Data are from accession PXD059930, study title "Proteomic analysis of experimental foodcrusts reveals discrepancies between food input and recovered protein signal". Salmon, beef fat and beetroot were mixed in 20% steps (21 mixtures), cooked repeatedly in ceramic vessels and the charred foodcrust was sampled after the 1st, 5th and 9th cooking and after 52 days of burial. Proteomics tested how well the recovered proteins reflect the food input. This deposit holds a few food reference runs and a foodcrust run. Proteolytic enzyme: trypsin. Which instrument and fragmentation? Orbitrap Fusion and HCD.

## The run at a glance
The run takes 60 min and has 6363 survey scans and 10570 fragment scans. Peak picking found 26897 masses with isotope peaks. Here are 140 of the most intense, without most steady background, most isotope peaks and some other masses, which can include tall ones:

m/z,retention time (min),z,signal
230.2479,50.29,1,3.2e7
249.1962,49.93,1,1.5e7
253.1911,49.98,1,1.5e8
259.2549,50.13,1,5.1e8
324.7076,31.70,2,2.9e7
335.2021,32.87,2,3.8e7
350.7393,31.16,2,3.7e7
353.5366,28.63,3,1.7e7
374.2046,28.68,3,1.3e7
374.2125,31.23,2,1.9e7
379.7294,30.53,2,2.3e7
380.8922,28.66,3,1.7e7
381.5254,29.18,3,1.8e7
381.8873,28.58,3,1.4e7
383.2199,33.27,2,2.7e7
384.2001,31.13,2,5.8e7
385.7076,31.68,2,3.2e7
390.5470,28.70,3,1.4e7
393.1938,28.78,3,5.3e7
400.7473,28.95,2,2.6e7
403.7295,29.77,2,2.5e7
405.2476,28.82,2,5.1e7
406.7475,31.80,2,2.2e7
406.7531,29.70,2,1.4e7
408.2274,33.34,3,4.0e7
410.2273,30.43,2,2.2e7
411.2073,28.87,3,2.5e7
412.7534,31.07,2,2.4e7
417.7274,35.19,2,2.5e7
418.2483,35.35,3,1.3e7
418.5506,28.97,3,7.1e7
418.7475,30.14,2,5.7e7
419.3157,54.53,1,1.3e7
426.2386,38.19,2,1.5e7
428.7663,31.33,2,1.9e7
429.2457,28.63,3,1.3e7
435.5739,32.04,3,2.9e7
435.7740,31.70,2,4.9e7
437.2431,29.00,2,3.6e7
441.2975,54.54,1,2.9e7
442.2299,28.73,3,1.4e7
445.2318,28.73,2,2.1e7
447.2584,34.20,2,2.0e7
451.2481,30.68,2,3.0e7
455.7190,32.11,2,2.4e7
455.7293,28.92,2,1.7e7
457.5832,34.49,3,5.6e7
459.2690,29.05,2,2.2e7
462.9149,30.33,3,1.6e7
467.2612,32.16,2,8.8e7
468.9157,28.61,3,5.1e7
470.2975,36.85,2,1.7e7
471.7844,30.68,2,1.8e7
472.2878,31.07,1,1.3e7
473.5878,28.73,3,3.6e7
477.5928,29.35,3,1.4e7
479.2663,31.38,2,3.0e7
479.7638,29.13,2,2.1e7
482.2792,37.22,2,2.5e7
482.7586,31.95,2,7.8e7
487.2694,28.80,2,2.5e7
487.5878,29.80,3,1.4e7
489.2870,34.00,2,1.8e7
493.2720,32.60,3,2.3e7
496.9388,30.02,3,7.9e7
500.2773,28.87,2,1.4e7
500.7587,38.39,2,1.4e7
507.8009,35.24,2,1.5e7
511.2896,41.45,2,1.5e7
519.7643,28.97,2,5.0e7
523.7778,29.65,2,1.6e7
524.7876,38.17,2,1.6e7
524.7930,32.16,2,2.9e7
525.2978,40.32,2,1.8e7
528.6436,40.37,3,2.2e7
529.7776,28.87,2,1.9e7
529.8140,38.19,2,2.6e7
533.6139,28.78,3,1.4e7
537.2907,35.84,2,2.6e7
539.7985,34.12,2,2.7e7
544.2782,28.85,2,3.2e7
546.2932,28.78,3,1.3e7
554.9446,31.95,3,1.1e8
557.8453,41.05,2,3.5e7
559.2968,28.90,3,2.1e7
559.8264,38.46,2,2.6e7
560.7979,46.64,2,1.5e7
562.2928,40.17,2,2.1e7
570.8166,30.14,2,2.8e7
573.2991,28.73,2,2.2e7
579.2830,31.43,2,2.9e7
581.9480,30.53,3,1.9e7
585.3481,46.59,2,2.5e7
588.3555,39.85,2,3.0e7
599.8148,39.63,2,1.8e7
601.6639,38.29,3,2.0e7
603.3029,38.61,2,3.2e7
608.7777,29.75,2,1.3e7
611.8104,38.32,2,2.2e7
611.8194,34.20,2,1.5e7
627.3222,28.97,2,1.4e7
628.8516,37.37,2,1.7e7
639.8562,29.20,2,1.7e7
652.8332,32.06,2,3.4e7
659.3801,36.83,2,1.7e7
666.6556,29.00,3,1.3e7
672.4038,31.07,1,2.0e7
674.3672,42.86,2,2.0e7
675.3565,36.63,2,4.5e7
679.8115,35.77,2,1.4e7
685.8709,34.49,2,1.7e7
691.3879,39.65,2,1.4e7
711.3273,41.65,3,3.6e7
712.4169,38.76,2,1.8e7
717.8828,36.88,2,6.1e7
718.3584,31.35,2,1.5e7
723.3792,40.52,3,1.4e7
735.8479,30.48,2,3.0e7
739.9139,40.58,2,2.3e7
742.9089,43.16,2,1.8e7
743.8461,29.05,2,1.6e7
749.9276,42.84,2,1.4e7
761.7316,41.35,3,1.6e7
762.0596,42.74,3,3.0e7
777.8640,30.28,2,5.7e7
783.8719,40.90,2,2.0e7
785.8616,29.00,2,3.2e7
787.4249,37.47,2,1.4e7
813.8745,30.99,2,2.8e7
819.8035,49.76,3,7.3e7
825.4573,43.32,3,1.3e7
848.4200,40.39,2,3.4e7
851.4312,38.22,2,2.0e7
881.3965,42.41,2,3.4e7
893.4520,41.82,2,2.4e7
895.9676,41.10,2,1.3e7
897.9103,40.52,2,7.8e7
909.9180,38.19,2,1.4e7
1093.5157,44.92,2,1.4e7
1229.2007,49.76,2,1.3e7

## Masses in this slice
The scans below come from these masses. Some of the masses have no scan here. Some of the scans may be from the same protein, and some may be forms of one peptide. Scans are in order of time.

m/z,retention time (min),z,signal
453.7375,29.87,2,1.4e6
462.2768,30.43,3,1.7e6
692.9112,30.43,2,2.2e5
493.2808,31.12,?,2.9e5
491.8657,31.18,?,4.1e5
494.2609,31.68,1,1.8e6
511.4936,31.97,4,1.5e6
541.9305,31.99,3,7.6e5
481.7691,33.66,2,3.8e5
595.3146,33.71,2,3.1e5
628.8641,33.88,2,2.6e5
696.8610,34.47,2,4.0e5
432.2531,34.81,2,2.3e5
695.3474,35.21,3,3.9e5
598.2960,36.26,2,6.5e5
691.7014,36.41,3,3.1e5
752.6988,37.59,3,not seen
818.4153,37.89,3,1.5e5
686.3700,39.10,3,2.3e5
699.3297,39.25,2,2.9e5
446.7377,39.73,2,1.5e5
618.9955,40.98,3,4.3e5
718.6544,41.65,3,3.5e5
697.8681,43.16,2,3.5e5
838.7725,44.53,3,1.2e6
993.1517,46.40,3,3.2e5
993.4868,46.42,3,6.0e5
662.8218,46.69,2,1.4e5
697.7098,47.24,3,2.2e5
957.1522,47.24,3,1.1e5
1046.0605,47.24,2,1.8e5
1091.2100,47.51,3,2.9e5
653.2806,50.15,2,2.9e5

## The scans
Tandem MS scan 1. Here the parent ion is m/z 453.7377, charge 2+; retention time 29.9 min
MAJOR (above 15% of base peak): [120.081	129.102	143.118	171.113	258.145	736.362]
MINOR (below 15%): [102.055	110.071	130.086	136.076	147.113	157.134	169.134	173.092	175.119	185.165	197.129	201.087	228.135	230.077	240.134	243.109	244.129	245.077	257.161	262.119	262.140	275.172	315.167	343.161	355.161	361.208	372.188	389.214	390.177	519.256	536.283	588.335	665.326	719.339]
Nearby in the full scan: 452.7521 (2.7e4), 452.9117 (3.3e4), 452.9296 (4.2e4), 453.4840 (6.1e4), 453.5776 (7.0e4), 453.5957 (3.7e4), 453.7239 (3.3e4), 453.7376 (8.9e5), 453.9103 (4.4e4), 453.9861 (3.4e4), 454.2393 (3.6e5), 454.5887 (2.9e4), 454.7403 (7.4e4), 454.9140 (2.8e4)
Top candidate: GLAEFNQK - 98%
From: ATP synthase F1 complex delta/epsilon subunit N-terminal domain-containing protein (BVRB_5g105670, A0A0J8F6Z5)
Peak annotations:
143.118 → a2
171.113 → b2
129.102 → y1-H2O
736.362 → y6
258.145 → y2-NH3
120.081 → imm. F
536.283 → y4
147.113 → y1
389.214 → y3
201.087 → int. AE
173.092 → int. AE-CO
257.161 → y2-H2O
275.172 → y2
665.326 → y5
372.188 → y3-NH3
130.086 → y1-NH3
102.055 → imm. E
243.109 → int. NQ
262.119 → int. FN
390.177 → int. FNQ
519.256 → y4-NH3
719.339 → y6-NH3

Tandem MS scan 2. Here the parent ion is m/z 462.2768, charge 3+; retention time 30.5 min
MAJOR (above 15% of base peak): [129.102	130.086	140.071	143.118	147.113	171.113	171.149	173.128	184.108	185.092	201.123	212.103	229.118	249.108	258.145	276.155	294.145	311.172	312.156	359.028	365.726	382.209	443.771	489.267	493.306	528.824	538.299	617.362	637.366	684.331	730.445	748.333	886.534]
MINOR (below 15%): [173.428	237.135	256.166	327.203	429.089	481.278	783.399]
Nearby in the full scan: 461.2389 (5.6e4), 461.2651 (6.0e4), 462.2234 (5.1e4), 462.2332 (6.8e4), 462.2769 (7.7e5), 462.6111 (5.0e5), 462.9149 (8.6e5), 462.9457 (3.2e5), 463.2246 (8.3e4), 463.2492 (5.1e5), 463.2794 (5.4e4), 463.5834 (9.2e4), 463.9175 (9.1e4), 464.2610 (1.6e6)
Top candidate: QTVAVGVIKNVEK - 99%
From: Elongation factor 1-alpha 2 (EEF1A2, Q32PH8, Bos taurus)
Peak annotations:
129.102 → y1-H2O
886.534 → y8
730.445 → y6
617.362 → y5
143.118 → int. VA-CO
201.123 → int. TV
538.299 → b6-H2O
489.267 → y4
382.209 → b4-H2O
443.771 → y8²⁺
147.113 → y1
493.306 → y9²⁺
229.118 → int. VE
130.086 → y1-NH3
637.366 → b7-H2O
171.113 → int. VA
212.103 → b2-H2O
258.145 → y2-H2O
528.824 → y10²⁺
365.726 → y6²⁺
173.128 → int. TV-CO
276.155 → y2
311.172 → b3-H2O
312.156 → b3-NH3
256.166 → int. VGV
481.278 → b5-H2O
327.203 → int. VAVG

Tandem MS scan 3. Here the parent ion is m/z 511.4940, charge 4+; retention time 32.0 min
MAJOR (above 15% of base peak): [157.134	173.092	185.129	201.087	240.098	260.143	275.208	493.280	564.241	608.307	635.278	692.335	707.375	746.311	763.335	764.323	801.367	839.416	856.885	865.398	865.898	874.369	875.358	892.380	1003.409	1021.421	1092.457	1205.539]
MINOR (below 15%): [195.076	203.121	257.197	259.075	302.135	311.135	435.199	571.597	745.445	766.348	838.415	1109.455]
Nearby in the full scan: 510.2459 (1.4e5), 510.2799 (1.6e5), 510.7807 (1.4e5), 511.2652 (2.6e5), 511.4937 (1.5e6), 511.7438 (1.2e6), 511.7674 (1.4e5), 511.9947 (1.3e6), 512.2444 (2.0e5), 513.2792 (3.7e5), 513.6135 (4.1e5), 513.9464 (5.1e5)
Top candidate: LAEQAERYDEMVDSMKK - 75%; else something else - 25%
Peak annotations:
608.307 → y5
157.134 → a2
493.280 → y4
707.375 → y6
173.092 → int. AE-CO
275.208 → y2
185.129 → b2
801.367 → y13²⁺
865.898 → y14²⁺+i
1205.539 → b10
201.087 → int. AE
865.398 → y14²⁺
564.241 → int. ERYD
856.885 → y14-NH3²⁺
260.143 → int. MK
838.415 → y7
302.135 → int. VDS
257.197 → y2-H2O
435.199 → int. RYD

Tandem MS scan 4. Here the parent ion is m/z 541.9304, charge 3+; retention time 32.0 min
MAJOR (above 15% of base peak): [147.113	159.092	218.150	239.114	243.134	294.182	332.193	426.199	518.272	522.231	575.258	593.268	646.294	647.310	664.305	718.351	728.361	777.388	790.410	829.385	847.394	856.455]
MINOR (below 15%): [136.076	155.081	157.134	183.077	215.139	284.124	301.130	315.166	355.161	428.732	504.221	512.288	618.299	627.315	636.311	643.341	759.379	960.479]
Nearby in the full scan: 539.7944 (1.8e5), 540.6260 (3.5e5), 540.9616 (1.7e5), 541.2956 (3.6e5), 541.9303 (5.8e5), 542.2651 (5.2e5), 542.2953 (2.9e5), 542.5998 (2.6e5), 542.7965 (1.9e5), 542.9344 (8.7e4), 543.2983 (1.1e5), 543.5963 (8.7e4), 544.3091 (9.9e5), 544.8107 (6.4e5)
Top candidate: HTPEGAALEAEWNAK - 99%
From: transketolase (BVRB_2g044900, A0A0J8E8A5)
Peak annotations:
664.305 → b7
718.351 → y6
593.268 → b6
847.394 → y7
646.294 → b7-H2O
518.272 → y4
239.114 → b2
647.310 → y5
575.258 → b6-H2O
147.113 → y1
332.193 → y3
522.231 → b5
777.388 → b8
159.092 → imm. W
829.385 → y7-H2O
218.150 → y2
426.199 → int. PEGAA
243.134 → int. LE
315.166 → y3-NH3
636.311 → a7
301.130 → int. WN
960.479 → y8
215.139 → int. LE-CO
355.161 → int. PEGA
504.221 → b5-H2O
284.124 → int. PEG
759.379 → b8-H2O

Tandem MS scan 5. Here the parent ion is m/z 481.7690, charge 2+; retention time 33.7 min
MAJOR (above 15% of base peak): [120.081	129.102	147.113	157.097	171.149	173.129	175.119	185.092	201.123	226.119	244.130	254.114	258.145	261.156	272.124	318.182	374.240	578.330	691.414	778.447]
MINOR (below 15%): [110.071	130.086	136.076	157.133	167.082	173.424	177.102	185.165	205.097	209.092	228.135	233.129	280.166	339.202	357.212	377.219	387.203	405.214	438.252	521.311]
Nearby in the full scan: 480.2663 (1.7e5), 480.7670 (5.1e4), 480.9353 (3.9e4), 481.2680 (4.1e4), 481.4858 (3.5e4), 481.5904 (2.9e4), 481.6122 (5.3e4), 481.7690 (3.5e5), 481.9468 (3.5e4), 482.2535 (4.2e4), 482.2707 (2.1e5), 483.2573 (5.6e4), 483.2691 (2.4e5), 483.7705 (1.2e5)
Top candidate: SPSIGFINK - 99%
Peak annotations:
157.097 → a2
261.156 → y2
185.092 → b2
129.102 → y1-H2O
578.330 → y5
778.447 → y7
254.114 → b3-H2O
173.129 → int. SI-CO
374.240 → y3
120.081 → imm. F
272.124 → b3
244.130 → a3
147.113 → y1
691.414 → y6
318.182 → int. IGF
201.123 → int. SI
258.145 → int. SIG
130.086 → y1-NH3
177.102 → int. GF-CO
438.252 → y8²⁺
167.082 → b2-H2O
228.135 → int. IN
405.214 → int. SIGF
205.097 → int. GF
357.212 → y3-NH3
521.311 → y4

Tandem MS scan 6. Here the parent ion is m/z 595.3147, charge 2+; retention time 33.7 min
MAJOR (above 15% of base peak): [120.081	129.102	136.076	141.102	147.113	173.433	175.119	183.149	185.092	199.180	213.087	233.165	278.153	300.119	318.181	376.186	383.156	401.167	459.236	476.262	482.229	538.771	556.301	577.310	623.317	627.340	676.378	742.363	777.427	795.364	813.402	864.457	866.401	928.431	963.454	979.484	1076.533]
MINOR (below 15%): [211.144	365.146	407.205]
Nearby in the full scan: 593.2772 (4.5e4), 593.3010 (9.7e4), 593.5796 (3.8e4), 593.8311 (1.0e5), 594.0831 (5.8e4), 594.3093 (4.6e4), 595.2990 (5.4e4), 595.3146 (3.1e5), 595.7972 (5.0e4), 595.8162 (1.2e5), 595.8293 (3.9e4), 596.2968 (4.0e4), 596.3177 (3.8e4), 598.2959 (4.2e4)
Top candidate: LPDSTVTPGFR - 99%
From: Glycylpeptide N-tetradecanoyltransferase (K4Q1D5)
Peak annotations:
979.484 → y9
864.457 → y8
120.081 → imm. F
213.087 → int. PD
577.310 → y5
476.262 → y4
777.427 → y7
175.119 → y1
676.378 → y6
538.771 → y10²⁺
1076.533 → y10
183.149 → a2
185.092 → int. PD-CO
300.119 → int. PDS
459.236 → y4-NH3
401.167 → int. PDST
211.144 → b2

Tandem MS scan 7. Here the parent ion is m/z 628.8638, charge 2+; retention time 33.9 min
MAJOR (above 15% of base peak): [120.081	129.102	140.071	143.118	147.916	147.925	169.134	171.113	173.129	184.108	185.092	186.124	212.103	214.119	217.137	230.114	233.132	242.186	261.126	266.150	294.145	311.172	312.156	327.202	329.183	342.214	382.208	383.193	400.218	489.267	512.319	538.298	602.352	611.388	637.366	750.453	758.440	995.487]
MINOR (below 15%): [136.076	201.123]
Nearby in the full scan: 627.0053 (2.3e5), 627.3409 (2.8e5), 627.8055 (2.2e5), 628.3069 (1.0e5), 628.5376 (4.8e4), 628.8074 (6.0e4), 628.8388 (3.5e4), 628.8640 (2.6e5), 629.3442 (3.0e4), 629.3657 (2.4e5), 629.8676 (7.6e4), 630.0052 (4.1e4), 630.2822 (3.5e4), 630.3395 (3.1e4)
Relative to scan 2, this peptide measures about 128.10 Da lighter. Moved by the same mass: that scan's y5 to 489.267 (y4 here), y6 to 602.352 (y5 here), y8 to 758.440 (y7 here).
Top candidate: QTVAVGVIKNVE - 99%
From: Elongation factor 1-alpha 2 (EEF1A2, Q32PH8, Bos taurus)
Peak annotations:
383.193 → b4-NH3
382.208 → b4-H2O
212.103 → b2-H2O
311.172 → b3-H2O
489.267 → y4
230.114 → b2
312.156 → b3-NH3
758.440 → y7
242.186 → int. IK
143.118 → int. VA-CO
186.124 → int. NV-CO
602.352 → y5
214.119 → int. NV
637.366 → b7-H2O
173.129 → int. TV-CO
538.298 → b6-H2O
329.183 → b3
327.202 → int. VAVG
750.453 → b8-H2O
171.113 → int. VA
400.218 → b4
342.214 → int. KNV
201.123 → int. TV

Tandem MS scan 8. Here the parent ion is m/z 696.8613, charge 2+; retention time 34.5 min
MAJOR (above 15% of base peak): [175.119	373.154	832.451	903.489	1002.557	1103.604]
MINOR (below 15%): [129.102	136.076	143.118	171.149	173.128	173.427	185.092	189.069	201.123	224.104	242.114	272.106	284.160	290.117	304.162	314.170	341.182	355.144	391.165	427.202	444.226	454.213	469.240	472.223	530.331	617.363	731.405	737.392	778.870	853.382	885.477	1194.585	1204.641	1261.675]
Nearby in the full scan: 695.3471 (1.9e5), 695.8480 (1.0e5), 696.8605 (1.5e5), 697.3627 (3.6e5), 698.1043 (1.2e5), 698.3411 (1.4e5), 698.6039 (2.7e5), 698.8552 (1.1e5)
Top candidate: MASTLEKVTQER - 85%; else something else - 15%
From: Ligand dependent nuclear receptor interacting factor 1 (LRIF1, A0AAA9SVD5, Bos taurus)
Peak annotations:
1002.557 → y8
373.154 → b4-H2O
1103.604 → y9
175.119 → y1
1261.675 → y11
272.106 → b3-H2O
290.117 → b3
304.162 → y2
391.165 → b4

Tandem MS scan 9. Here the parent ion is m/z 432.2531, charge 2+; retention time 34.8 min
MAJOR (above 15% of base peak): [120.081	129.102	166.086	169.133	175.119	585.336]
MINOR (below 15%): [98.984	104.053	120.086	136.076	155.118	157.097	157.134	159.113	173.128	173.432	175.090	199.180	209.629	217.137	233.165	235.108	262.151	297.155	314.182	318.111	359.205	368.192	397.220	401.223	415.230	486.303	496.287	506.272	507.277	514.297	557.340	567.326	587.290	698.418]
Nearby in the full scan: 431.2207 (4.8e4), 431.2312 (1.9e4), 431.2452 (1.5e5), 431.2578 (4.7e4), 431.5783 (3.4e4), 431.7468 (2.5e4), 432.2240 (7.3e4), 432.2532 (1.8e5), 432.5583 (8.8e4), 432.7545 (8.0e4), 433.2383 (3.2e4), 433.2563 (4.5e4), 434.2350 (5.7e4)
Top candidate: KGQTVAIF - 99%
From: alcohol dehydrogenase (Adh1, Q8H1C2)
Peak annotations:
120.081 → imm. F
166.086 → y1
585.336 → b6
567.326 → b6-H2O
557.340 → a6
514.297 → b5
486.303 → a5
314.182 → b3
397.220 → b4-H2O
415.230 → b4
496.287 → b5-H2O
698.418 → b7
297.155 → b3-NH3

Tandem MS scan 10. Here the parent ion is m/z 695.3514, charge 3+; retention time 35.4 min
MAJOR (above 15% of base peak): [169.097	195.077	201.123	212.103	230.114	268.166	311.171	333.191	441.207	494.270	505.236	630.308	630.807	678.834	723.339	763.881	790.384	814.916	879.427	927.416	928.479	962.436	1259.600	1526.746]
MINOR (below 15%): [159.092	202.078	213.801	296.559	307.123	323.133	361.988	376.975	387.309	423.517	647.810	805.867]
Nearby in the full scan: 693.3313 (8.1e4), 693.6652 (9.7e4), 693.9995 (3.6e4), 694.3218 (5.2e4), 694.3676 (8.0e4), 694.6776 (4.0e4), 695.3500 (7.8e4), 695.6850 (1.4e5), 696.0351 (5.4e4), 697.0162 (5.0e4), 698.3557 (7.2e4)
Top candidate: TQQTVPAVPTVGDARDDWK - 90%
From: NADH dehydrogenase [ubiquinone] iron-sulfur protein 1, mitochondrial (BVRB_2g047050, A0A0J8E7U9)
Peak annotations:
1259.600 → y11
230.114 → b2
268.166 → int. VPA
169.097 → int. PA
790.384 → y6
333.191 → y2
212.103 → b2-H2O
1526.746 → y14
763.881 → y14²⁺
962.436 → y8
441.207 → b4-H2O
201.123 → int. TV
630.308 → y11²⁺
159.092 → imm. W

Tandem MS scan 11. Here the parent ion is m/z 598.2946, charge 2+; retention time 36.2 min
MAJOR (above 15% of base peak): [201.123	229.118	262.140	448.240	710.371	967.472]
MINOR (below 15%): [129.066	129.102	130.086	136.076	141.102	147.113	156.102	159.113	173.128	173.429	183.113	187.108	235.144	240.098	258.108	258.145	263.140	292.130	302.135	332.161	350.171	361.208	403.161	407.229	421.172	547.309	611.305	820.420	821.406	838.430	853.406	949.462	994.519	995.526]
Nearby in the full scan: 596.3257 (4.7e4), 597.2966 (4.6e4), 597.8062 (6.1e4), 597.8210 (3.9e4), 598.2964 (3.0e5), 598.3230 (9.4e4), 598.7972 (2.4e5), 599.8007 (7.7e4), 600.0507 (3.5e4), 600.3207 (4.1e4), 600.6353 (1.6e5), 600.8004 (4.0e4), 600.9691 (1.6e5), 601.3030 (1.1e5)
Top candidate: DIEQYVSVDK - 99%
From: Bifunctional inhibitor/plant lipid transfer protein/seed storage helical domain-containing protein (BVRB_2g047520, A0A0J8BCS5)
Peak annotations:
201.123 → a2
448.240 → y4
229.118 → b2
967.472 → y8
710.371 → y6
262.140 → y2
547.309 → y5
136.076 → imm. Y
838.430 → y7
403.161 → int. EQY-H2O
240.098 → int. EQ-H2O
129.102 → y1-H2O
821.406 → y7-NH3
147.113 → y1
361.208 → y3
258.108 → int. EQ
949.462 → y8-H2O
263.140 → int. YV
235.144 → int. YV-CO
421.172 → int. EQY
332.161 → int. YVS-H2O
302.135 → int. SVD
187.108 → int. VS
350.171 → int. YVS
820.420 → y7-H2O
159.113 → int. VS-CO
292.130 → int. QY
130.086 → y1-NH3

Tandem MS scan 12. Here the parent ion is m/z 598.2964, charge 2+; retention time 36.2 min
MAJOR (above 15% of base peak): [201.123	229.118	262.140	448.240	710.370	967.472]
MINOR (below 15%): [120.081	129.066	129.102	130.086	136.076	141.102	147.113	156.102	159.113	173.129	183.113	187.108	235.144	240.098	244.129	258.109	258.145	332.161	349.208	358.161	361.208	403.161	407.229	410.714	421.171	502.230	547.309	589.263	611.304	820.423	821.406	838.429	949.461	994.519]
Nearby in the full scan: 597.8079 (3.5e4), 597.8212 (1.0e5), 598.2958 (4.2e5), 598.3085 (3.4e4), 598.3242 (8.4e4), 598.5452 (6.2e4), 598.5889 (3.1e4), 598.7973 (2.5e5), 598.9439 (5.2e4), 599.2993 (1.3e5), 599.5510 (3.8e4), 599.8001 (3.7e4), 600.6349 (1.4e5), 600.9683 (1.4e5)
Same precursor as scan 11 and at about the same time. Recurring here: scan 11's y1, y2, y3, y4, y5, y6, y7 and y8.
Top candidate: DIEQYVSVDK - 99%
From: Bifunctional inhibitor/plant lipid transfer protein/seed storage helical domain-containing protein (BVRB_2g047520, A0A0J8BCS5)
Peak annotations:
201.123 → a2
448.240 → y4
229.118 → b2
967.472 → y8
710.370 → y6
262.140 → y2
547.309 → y5
838.429 → y7
129.102 → y1-H2O
240.098 → int. EQ-H2O
136.076 → imm. Y
403.161 → int. EQY-H2O
361.208 → y3
258.109 → int. EQ
821.406 → y7-NH3
147.113 → y1
949.461 → y8-H2O
358.161 → b3
187.108 → int. VS
421.171 → int. EQY
244.129 → y2-H2O
410.714 → y7-H2O²⁺
159.113 → int. VS-CO
130.086 → y1-NH3
820.423 → y7-H2O

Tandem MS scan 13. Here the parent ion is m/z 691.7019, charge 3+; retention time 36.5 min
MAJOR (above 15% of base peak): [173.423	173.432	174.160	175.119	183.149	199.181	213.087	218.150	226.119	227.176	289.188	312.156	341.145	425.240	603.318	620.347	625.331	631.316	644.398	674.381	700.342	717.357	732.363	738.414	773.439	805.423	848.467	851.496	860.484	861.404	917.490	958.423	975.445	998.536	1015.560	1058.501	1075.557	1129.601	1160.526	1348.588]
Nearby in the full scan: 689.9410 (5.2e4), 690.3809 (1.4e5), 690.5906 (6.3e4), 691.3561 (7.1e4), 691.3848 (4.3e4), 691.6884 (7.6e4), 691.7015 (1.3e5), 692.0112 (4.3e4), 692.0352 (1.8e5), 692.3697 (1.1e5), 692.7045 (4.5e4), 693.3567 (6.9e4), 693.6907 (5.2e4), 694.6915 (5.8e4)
Top candidate: ANKPDVILM[Oxidation]GTGSELEIAAK - 99%
From: transketolase (BVRB_2g044900, A0A0J8E8A5)
Peak annotations:
738.414 → b7
312.156 → int. PDV
625.331 → b6
1075.557 → y11
917.490 → y9
289.188 → y3
425.240 → int. PDVI
851.496 → b8
218.150 → y2
644.398 → y6
773.439 → y7
998.536 → b9
Looks chimeric with: ILTAVVQGMNANETNNEVR (3+), giving y1 175.119, b2 227.176, y5 631.316, y6 732.363, y7 861.404, y8 975.445, y10 1160.526, y12 1348.588

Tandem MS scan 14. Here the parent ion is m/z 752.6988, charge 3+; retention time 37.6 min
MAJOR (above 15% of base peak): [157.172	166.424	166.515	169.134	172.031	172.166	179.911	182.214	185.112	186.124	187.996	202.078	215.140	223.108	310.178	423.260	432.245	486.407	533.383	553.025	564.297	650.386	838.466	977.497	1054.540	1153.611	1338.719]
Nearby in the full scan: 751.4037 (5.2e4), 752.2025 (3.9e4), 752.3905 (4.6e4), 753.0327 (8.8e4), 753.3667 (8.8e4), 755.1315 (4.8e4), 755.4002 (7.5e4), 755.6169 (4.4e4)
Top candidate: YSQDNFYGKVDTSTGGLLYK - 90%
From: Gnk2-homologous domain-containing protein (BVRB_005660, A0A0J8B3K4)
Peak annotations:
1054.540 → y10
1153.611 → y11
838.466 → y8
650.386 → y6
223.108 → a2
1338.719 → y13
310.178 → y2
186.124 → int. GK
423.260 → y3

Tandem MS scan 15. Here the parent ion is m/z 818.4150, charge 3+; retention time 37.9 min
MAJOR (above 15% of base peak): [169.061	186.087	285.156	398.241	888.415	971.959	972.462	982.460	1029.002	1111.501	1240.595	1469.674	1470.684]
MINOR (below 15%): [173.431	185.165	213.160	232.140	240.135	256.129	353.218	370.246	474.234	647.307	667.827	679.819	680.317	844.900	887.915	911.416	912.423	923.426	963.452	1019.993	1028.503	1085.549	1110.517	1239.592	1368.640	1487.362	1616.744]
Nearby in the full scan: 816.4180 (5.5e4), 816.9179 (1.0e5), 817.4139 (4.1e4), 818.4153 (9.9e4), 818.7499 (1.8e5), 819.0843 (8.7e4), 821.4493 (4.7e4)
Top candidate: ANVILPASAFTEKEATYANTEGR - 99%
From: NADH dehydrogenase [ubiquinone] iron-sulfur protein 1, mitochondrial (BVRB_2g047050, A0A0J8E7U9)
Peak annotations:
972.462 → y18²⁺+i
186.087 → b2
285.156 → b3
971.959 → y18²⁺
1111.501 → y10
982.460 → y9
398.241 → b4
1470.684 → y13+i
888.415 → y16²⁺+i
1469.674 → y13
1240.595 → y11+i
169.061 → b2-NH3
1239.592 → y11
1028.503 → y19²⁺
1616.744 → y14
911.416 → y8
1368.640 → y12
923.426 → y17²⁺
963.452 → y18-NH3²⁺
370.246 → a4
232.140 → y2
887.915 → y16²⁺
647.307 → y6
1019.993 → y19-NH3²⁺
213.160 → int. VI
256.129 → int. PAS
474.234 → int. PASAF
185.165 → int. VI-CO

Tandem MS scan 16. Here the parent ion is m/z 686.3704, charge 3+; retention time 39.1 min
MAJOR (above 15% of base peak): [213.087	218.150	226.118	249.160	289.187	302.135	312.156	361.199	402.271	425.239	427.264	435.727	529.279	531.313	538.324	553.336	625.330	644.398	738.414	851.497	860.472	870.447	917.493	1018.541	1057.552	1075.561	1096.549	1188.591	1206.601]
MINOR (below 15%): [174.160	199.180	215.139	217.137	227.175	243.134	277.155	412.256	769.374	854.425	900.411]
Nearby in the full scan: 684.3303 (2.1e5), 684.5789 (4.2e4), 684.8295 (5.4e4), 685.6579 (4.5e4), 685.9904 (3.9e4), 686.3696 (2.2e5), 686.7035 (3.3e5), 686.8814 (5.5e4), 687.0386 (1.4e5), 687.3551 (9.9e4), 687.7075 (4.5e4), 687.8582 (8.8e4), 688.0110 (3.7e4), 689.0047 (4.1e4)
Against scan 13, the neutral mass is about 15.99 Da lighter. Recurring here: scan 13's b6, b7, b8, y2, y3, y6, y9 and y11.
Top candidate: ANKPDVILMGTGSELEIAAK - 99%
From: transketolase (BVRB_2g044900, A0A0J8E8A5)
Peak annotations:
738.414 → b7
1075.561 → y11
917.493 → y9
851.497 → b8
625.330 → b6
289.187 → y3
860.472 → y8
312.156 → int. PDV
644.398 → y6
402.271 → y4
425.239 → int. PDVI
1188.591 → y12-H2O
1057.552 → y11-H2O
1206.601 → y12
531.313 → y5
1018.541 → y10
213.087 → int. PD
218.150 → y2
529.279 → y11-H2O²⁺
538.324 → int. PDVIL
361.199 → b7-NH3²⁺
243.134 → int. EL
227.175 → int. IL
199.180 → int. IL-CO
215.139 → int. EL-CO

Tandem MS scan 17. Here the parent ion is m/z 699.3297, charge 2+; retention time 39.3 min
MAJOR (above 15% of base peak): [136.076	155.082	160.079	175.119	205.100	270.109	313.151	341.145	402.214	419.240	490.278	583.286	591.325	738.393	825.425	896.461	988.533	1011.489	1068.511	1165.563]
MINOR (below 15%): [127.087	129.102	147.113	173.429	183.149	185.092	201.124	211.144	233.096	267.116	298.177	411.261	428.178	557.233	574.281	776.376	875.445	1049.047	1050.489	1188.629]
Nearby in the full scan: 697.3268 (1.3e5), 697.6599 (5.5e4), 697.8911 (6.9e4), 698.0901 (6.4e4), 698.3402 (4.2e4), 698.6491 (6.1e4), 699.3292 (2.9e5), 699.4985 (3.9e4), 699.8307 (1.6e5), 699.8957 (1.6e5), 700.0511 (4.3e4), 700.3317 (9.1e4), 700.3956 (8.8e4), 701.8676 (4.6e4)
Top candidate: MTPGDASFTAPFR - 99%
From: Protein arginine N-methyltransferase domain-containing protein (BVRB_002700, A0A0J8B8C4)
Peak annotations:
1165.563 → y11
825.425 → y7
1068.511 → y10
270.109 → int. PGD
583.286 → y11²⁺
896.461 → y8
591.325 → y5
738.393 → y6
1011.489 → y9
205.100 → a2
341.145 → int. PGDA
490.278 → y4
419.240 → y3
175.119 → y1
155.082 → int. PG
402.214 → y3-NH3
233.096 → b2
428.178 → int. PGDAS
574.281 → y11-H2O²⁺
127.087 → int. PG-CO
Looks chimeric with: LPSILVDEASVQK (2+), giving y1 147.113, b2 211.144, b3 298.177, b4 411.261, y7 776.376, y8 875.445, y9 988.533

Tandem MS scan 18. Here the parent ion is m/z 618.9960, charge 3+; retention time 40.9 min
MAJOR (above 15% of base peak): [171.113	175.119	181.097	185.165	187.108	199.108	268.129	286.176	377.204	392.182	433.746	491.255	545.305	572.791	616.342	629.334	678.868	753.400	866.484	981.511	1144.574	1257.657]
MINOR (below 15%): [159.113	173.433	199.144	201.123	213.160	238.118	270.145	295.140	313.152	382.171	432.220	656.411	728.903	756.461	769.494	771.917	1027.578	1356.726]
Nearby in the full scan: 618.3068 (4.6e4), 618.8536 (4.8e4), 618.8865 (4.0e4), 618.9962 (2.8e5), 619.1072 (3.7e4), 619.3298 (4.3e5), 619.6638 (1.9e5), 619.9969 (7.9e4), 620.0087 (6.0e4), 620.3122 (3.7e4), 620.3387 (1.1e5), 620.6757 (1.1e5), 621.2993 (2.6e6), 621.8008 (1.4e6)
Top candidate: GGPTSVVIYDIHALQER - 99%
From: ribose-phosphate diphosphokinase (BVRB_9g205950, A0A0J8BM38)
Peak annotations:
1144.574 → y9
616.342 → y5
753.400 → y6
981.511 → y8
572.791 → y9²⁺
1257.657 → y10
377.204 → y6²⁺
866.484 → y7
629.334 → y10²⁺
171.113 → int. PT-CO
545.305 → y4
678.868 → y11²⁺
286.176 → int. SVV
187.108 → int. SV
491.255 → y8²⁺
433.746 → y7²⁺
199.108 → int. PT
185.165 → int. VI-CO
181.097 → int. PT-H2O
175.119 → y1
392.182 → int. IYD
432.220 → y3
159.113 → int. SV-CO
199.144 → int. VV
213.160 → int. VI
1356.726 → y11
771.917 → y13²⁺
295.140 → b4-H2O
313.152 → b4
382.171 → b5-H2O

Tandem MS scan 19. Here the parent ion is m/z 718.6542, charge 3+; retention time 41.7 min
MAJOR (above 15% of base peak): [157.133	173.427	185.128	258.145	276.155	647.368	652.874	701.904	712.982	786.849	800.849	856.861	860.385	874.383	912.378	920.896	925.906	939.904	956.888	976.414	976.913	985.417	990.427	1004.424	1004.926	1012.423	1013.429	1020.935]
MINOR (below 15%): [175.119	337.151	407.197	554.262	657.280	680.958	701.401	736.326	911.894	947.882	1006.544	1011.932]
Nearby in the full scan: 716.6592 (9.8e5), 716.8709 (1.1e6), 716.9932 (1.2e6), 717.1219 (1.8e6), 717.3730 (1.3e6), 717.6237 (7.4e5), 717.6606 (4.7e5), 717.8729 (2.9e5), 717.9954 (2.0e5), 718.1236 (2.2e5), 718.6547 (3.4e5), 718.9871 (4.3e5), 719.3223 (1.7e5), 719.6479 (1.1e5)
Top candidate: no confident match

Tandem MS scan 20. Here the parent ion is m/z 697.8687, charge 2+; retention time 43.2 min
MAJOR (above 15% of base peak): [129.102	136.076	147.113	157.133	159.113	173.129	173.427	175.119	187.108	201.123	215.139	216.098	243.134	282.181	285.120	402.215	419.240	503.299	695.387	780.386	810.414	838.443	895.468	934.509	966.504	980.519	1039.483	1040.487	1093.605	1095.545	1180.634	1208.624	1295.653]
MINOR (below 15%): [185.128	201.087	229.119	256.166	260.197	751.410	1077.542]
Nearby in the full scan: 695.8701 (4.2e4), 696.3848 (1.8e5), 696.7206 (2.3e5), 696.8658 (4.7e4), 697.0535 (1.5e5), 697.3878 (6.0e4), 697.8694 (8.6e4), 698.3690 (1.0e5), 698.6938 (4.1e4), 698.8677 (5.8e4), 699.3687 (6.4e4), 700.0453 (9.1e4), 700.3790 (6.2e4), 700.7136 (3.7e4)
Top candidate: VSIEAGSTFGWLK - 99%
From: transketolase (BVRB_2g044900, A0A0J8E8A5)
Peak annotations:
966.504 → y9
1095.545 → y10
895.468 → y8
216.098 → int. AGS
129.102 → y1-H2O
282.181 → b3-H2O
187.108 → b2
838.443 → y7
147.113 → y1
1208.624 → y11
503.299 → y4
159.113 → a2
1295.653 → y12
260.197 → y2
751.410 → y6
1077.542 → y10-H2O

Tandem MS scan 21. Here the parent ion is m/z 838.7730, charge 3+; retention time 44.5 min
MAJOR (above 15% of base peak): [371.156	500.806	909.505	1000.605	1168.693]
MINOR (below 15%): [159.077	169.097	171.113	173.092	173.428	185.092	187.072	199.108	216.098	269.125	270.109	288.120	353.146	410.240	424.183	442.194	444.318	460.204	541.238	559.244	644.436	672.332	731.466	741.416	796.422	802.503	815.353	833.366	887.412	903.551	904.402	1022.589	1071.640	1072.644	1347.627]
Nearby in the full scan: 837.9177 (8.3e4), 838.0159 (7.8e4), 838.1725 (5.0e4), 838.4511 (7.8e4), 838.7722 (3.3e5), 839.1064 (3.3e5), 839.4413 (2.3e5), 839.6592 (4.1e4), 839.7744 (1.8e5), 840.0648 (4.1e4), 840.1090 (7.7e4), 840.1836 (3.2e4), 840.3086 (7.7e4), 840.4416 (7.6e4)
Top candidate: DATTASQSAANTNIPAPTASLSALIK - 99%
From: peroxidase (O81266)
Peak annotations:
1168.693 → y12
1000.605 → y10
500.806 → y10²⁺
371.156 → b4-H2O
442.194 → b5-H2O
169.097 → int. PA
216.098 → int. SQ
731.466 → y7
802.503 → y8
270.109 → b3-H2O
903.551 → y9
1072.644 → y11+i
187.072 → b2
460.204 → b5
199.108 → int. PT
1071.640 → y11
159.077 → a2
815.353 → b9-H2O
644.436 → y6
904.402 → b10
444.318 → y4
173.092 → int. AT
171.113 → int. PT-CO
833.366 → b9
288.120 → b3

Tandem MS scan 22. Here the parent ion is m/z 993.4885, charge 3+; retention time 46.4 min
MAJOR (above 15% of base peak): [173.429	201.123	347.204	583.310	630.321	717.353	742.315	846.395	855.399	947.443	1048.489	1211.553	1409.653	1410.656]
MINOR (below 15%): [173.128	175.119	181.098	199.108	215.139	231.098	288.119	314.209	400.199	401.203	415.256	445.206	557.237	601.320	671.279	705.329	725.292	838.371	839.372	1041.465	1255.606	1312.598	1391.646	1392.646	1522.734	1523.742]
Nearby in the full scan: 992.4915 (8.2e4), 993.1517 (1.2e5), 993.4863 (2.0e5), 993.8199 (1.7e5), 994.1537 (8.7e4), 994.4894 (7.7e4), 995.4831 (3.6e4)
Top candidate: SIITGELPSGWENALPTYTTESPADATR via the M+1 peak - 99%
From: transketolase (BVRB_2g044900, A0A0J8E8A5)
Peak annotations:
1410.656 → y13+i
1409.653 → y13
717.353 → y7
1048.489 → y10
630.321 → y6
947.443 → y9
347.204 → y3
846.395 → y8
1211.553 → y11
583.310 → b6-H2O
201.123 → b2
1392.646 → y13-H2O+i
601.320 → b6
557.237 → int. PSGWE
1391.646 → y13-H2O
173.128 → a2
401.203 → int. ITGE
199.108 → int. PT
705.329 → y13²⁺
314.209 → b3
671.279 → int. PSGWEN
288.119 → int. TGE
1523.742 → y14+i
215.139 → int. IT
1312.598 → y12
1522.734 → y14
445.206 → y4-NH3
231.098 → int. TE
181.098 → int. PT-H2O
175.119 → y1
415.256 → b4

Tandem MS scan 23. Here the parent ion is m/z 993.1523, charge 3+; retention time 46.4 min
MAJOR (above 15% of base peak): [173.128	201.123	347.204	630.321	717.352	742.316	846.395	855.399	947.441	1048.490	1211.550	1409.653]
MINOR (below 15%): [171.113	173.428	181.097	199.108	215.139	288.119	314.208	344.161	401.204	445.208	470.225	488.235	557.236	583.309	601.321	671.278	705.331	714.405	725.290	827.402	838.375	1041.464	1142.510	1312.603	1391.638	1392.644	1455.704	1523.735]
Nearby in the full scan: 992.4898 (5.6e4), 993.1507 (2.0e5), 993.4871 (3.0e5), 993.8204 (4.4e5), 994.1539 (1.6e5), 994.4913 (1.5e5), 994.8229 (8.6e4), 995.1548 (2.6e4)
Top candidate: SIITGELPSGWENALPTYTTESPADATR - 99%
From: transketolase (BVRB_2g044900, A0A0J8E8A5)
Peak annotations:
1409.653 → y13
717.352 → y7
1048.490 → y10
347.204 → y3
947.441 → y9
630.321 → y6
846.395 → y8
1211.550 → y11
173.128 → a2
201.123 → b2
1392.644 → y13-H2O+i
1391.638 → y13-H2O
1312.603 → y12
557.236 → int. PSGWE
601.321 → b6
401.204 → int. ITGE
705.331 → y13²⁺
199.108 → int. PT
583.309 → b6-H2O
181.097 → int. PT-H2O
671.278 → int. PSGWEN
288.119 → int. TGE
215.139 → int. IT
314.208 → b3
445.208 → y4-NH3
714.405 → b7
1455.704 → b14
171.113 → int. PT-CO

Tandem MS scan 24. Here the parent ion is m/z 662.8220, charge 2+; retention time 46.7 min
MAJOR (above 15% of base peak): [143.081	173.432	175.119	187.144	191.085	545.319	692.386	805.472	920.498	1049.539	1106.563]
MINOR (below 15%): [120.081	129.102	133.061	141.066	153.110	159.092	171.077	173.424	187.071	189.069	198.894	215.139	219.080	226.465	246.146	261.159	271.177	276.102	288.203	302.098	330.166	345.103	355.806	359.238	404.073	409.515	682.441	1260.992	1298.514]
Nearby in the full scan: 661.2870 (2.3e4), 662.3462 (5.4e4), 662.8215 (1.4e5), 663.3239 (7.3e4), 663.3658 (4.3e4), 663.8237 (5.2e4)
Top candidate: SMGEDLFWAIR - 98%
Peak annotations:
1106.563 → y9
191.085 → a2
692.386 → y5
805.472 → y6
920.498 → y7
545.319 → y4
175.119 → y1
1049.539 → y8
219.080 → b2
288.203 → y2
276.102 → b3
159.092 → imm. W
359.238 → y3
302.098 → int. GED
271.177 → y2-NH3
120.081 → imm. F
187.071 → int. GE
261.159 → int. LF
189.069 → int. MG

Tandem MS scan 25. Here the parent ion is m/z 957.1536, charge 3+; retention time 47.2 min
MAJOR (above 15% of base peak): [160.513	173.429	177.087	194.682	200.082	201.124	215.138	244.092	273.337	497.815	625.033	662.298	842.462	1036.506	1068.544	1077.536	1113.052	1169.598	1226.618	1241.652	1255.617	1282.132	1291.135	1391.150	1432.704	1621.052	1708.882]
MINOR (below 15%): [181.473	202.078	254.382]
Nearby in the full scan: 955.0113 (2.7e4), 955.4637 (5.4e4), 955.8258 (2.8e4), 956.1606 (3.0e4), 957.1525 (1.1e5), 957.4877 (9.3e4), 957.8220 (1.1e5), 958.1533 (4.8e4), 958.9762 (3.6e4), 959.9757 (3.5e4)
Top candidate: LSSASTDLEKAEAQ[Deamidated]IGVDLHSALNGALTG - 80%; else something else - 20%
From: ATP synthase F1 complex delta/epsilon subunit N-terminal domain-containing protein (BVRB_5g105670, A0A0J8F6Z5), if the peptide is right
Peak annotations:
177.087 → y2
1113.052 → b22²⁺
1169.598 → b23²⁺
1282.132 → b26-NH3²⁺
1077.536 → b21²⁺
1226.618 → b24²⁺
662.298 → b7
201.124 → b2

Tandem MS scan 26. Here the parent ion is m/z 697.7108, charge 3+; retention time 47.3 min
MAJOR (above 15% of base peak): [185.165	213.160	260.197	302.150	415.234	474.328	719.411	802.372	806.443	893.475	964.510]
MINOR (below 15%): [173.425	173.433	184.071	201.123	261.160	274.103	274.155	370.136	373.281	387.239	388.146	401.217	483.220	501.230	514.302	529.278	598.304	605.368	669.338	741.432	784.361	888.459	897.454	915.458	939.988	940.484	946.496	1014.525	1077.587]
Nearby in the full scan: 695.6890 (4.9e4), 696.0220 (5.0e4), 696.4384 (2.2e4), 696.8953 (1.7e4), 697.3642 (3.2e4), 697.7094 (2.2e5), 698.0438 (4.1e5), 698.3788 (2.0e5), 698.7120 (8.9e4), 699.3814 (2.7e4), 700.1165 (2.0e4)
Top candidate: VLPGFLGGSADLASSNMTLLK - 99%
From: transketolase (BVRB_2g044900, A0A0J8E8A5)
Peak annotations:
893.475 → y8
185.165 → a2
964.510 → y9
302.150 → int. PGF
415.234 → int. LPGF
806.443 → y7
260.197 → y2
719.411 → y6
213.160 → b2
474.328 → y4
373.281 → y3
605.368 → y5
946.496 → y9-H2O
940.484 → y19²⁺+i
514.302 → b5
1014.525 → b11
1077.587 → y10
529.278 → int. PGFLGG
261.160 → int. FL
274.103 → int. SAD
939.988 → y19²⁺
741.432 → b8

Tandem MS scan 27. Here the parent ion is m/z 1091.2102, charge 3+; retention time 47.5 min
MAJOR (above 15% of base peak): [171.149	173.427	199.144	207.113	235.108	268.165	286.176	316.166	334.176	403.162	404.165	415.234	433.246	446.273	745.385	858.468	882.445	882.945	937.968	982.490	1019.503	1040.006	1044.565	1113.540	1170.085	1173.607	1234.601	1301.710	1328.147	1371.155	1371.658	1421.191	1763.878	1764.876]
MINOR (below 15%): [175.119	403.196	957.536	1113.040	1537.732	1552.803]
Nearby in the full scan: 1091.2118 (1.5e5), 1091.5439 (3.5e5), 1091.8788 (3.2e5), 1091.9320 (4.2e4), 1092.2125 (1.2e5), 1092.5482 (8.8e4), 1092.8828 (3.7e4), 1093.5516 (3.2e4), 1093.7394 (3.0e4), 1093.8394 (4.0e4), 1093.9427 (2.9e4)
Top candidate: VVSFVSWELFDAQPDSYKESVLPSDVTAR - 90%
From: transketolase (BVRB_2g044900, A0A0J8E8A5)
Peak annotations:
745.385 → y7
1764.876 → y16+i
882.945 → y16²⁺+i
1763.878 → y16
858.468 → y8
1044.565 → y10
171.149 → a2
268.165 → b3-H2O
199.144 → b2
334.176 → int. VSF
1173.607 → y11
433.246 → b4
207.113 → int. SF-CO
882.445 → y16²⁺
415.234 → b4-H2O
286.176 → b3
446.273 → y4
235.108 → int. SF
937.968 → y17-NH3²⁺
1301.710 → y12
403.162 → int. SWE
316.166 → int. VSF-H2O
957.536 → y9
175.119 → y1
1113.040 → y20²⁺

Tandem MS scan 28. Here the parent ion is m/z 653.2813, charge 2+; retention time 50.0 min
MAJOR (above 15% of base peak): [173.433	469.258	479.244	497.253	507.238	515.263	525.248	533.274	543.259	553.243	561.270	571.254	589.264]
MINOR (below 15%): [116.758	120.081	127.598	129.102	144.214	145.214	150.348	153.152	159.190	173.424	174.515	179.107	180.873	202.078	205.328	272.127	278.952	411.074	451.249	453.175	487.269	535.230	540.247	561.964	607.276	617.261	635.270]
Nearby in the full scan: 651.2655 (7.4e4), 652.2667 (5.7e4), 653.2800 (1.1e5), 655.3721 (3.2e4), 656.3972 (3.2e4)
Top candidate: none found

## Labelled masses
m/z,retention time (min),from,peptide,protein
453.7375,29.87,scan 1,GLAEFNQK,ATP synthase F1 complex delta/epsilon subunit N-terminal domain-containing protein (A0A0J8F6Z5)
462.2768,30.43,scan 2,QTVAVGVIKNVEK,EEF1A2
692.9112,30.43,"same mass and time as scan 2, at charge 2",QTVAVGVIKNVEK,EEF1A2
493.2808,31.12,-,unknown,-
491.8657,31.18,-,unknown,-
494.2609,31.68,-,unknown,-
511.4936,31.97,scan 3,LAEQAERYDEMVDSMKK (uncertain),-
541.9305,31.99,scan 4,HTPEGAALEAEWNAK,transketolase (A0A0J8E8A5)
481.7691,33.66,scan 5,SPSIGFINK,-
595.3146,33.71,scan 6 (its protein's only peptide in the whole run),LPDSTVTPGFR,Glycylpeptide N-tetradecanoyltransferase (K4Q1D5) (rests on one peptide)
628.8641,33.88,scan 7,QTVAVGVIKNVE,EEF1A2
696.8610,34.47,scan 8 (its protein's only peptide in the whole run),MASTLEKVTQER,LRIF1 (rests on one peptide)
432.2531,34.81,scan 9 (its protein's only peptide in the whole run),KGQTVAIF,Adh1 (rests on one peptide)
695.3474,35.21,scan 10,TQQTVPAVPTVGDARDDWK,"NADH dehydrogenase [ubiquinone] iron-sulfur protein 1, mitochondrial (A0A0J8E7U9)"
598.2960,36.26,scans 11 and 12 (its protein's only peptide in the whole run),DIEQYVSVDK,Bifunctional inhibitor/plant lipid transfer protein/seed storage helical domain-containing protein (A0A0J8BCS5) (rests on one peptide)
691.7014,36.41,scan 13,ANKPDVILM[Oxidation]GTGSELEIAAK,transketolase (A0A0J8E8A5)
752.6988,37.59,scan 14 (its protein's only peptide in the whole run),YSQDNFYGKVDTSTGGLLYK,Gnk2-homologous domain-containing protein (A0A0J8B3K4) (rests on one peptide)
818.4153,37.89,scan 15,ANVILPASAFTEKEATYANTEGR,"NADH dehydrogenase [ubiquinone] iron-sulfur protein 1, mitochondrial (A0A0J8E7U9)"
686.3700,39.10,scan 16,ANKPDVILMGTGSELEIAAK,transketolase (A0A0J8E8A5)
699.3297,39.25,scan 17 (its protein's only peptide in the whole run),MTPGDASFTAPFR,Protein arginine N-methyltransferase domain-containing protein (A0A0J8B8C4) (rests on one peptide)
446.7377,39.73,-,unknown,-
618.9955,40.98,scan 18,GGPTSVVIYDIHALQER,ribose-phosphate diphosphokinase (A0A0J8BM38)
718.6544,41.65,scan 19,unknown,-
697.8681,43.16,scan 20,VSIEAGSTFGWLK,transketolase (A0A0J8E8A5)
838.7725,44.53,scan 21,DATTASQSAANTNIPAPTASLSALIK,peroxidase (O81266)
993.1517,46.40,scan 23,SIITGELPSGWENALPTYTTESPADATR,transketolase (A0A0J8E8A5)
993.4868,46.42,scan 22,SIITGELPSGWENALPTYTTESPADATR via the M+1 peak,transketolase (A0A0J8E8A5)
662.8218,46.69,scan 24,SMGEDLFWAIR,-
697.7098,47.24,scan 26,VLPGFLGGSADLASSNMTLLK,transketolase (A0A0J8E8A5)
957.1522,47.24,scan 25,LSSASTDLEKAEAQ[Deamidated]IGVDLHSALNGALTG (uncertain),"ATP synthase F1 complex delta/epsilon subunit N-terminal domain-containing protein (A0A0J8F6Z5), if the peptide is right"
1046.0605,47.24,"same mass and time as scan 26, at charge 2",VLPGFLGGSADLASSNMTLLK,transketolase (A0A0J8E8A5)
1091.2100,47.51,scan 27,VVSFVSWELFDAQPDSYKESVLPSDVTAR,transketolase (A0A0J8E8A5)
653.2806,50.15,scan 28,unknown,-

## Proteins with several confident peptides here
- Scans 2 and 7: 2 peptides of Elongation factor 1-alpha 2 (EEF1A2, Q32PH8, Bos taurus). These scans cover residues 431-443 of its 463 residues.
- Scans 4, 13, 16, 20, 22, 23, 26 and 27: 6 peptides of transketolase (BVRB_2g044900, A0A0J8E8A5). These scans cover residues 375-389, 406-433, 446-466, 624-643 and 657-698 of its 740 residues.
- Scans 10 and 15: 2 peptides of NADH dehydrogenase [ubiquinone] iron-sulfur protein 1, mitochondrial (BVRB_2g047050, A0A0J8E7U9). These scans cover residues 617-658 of its 748 residues.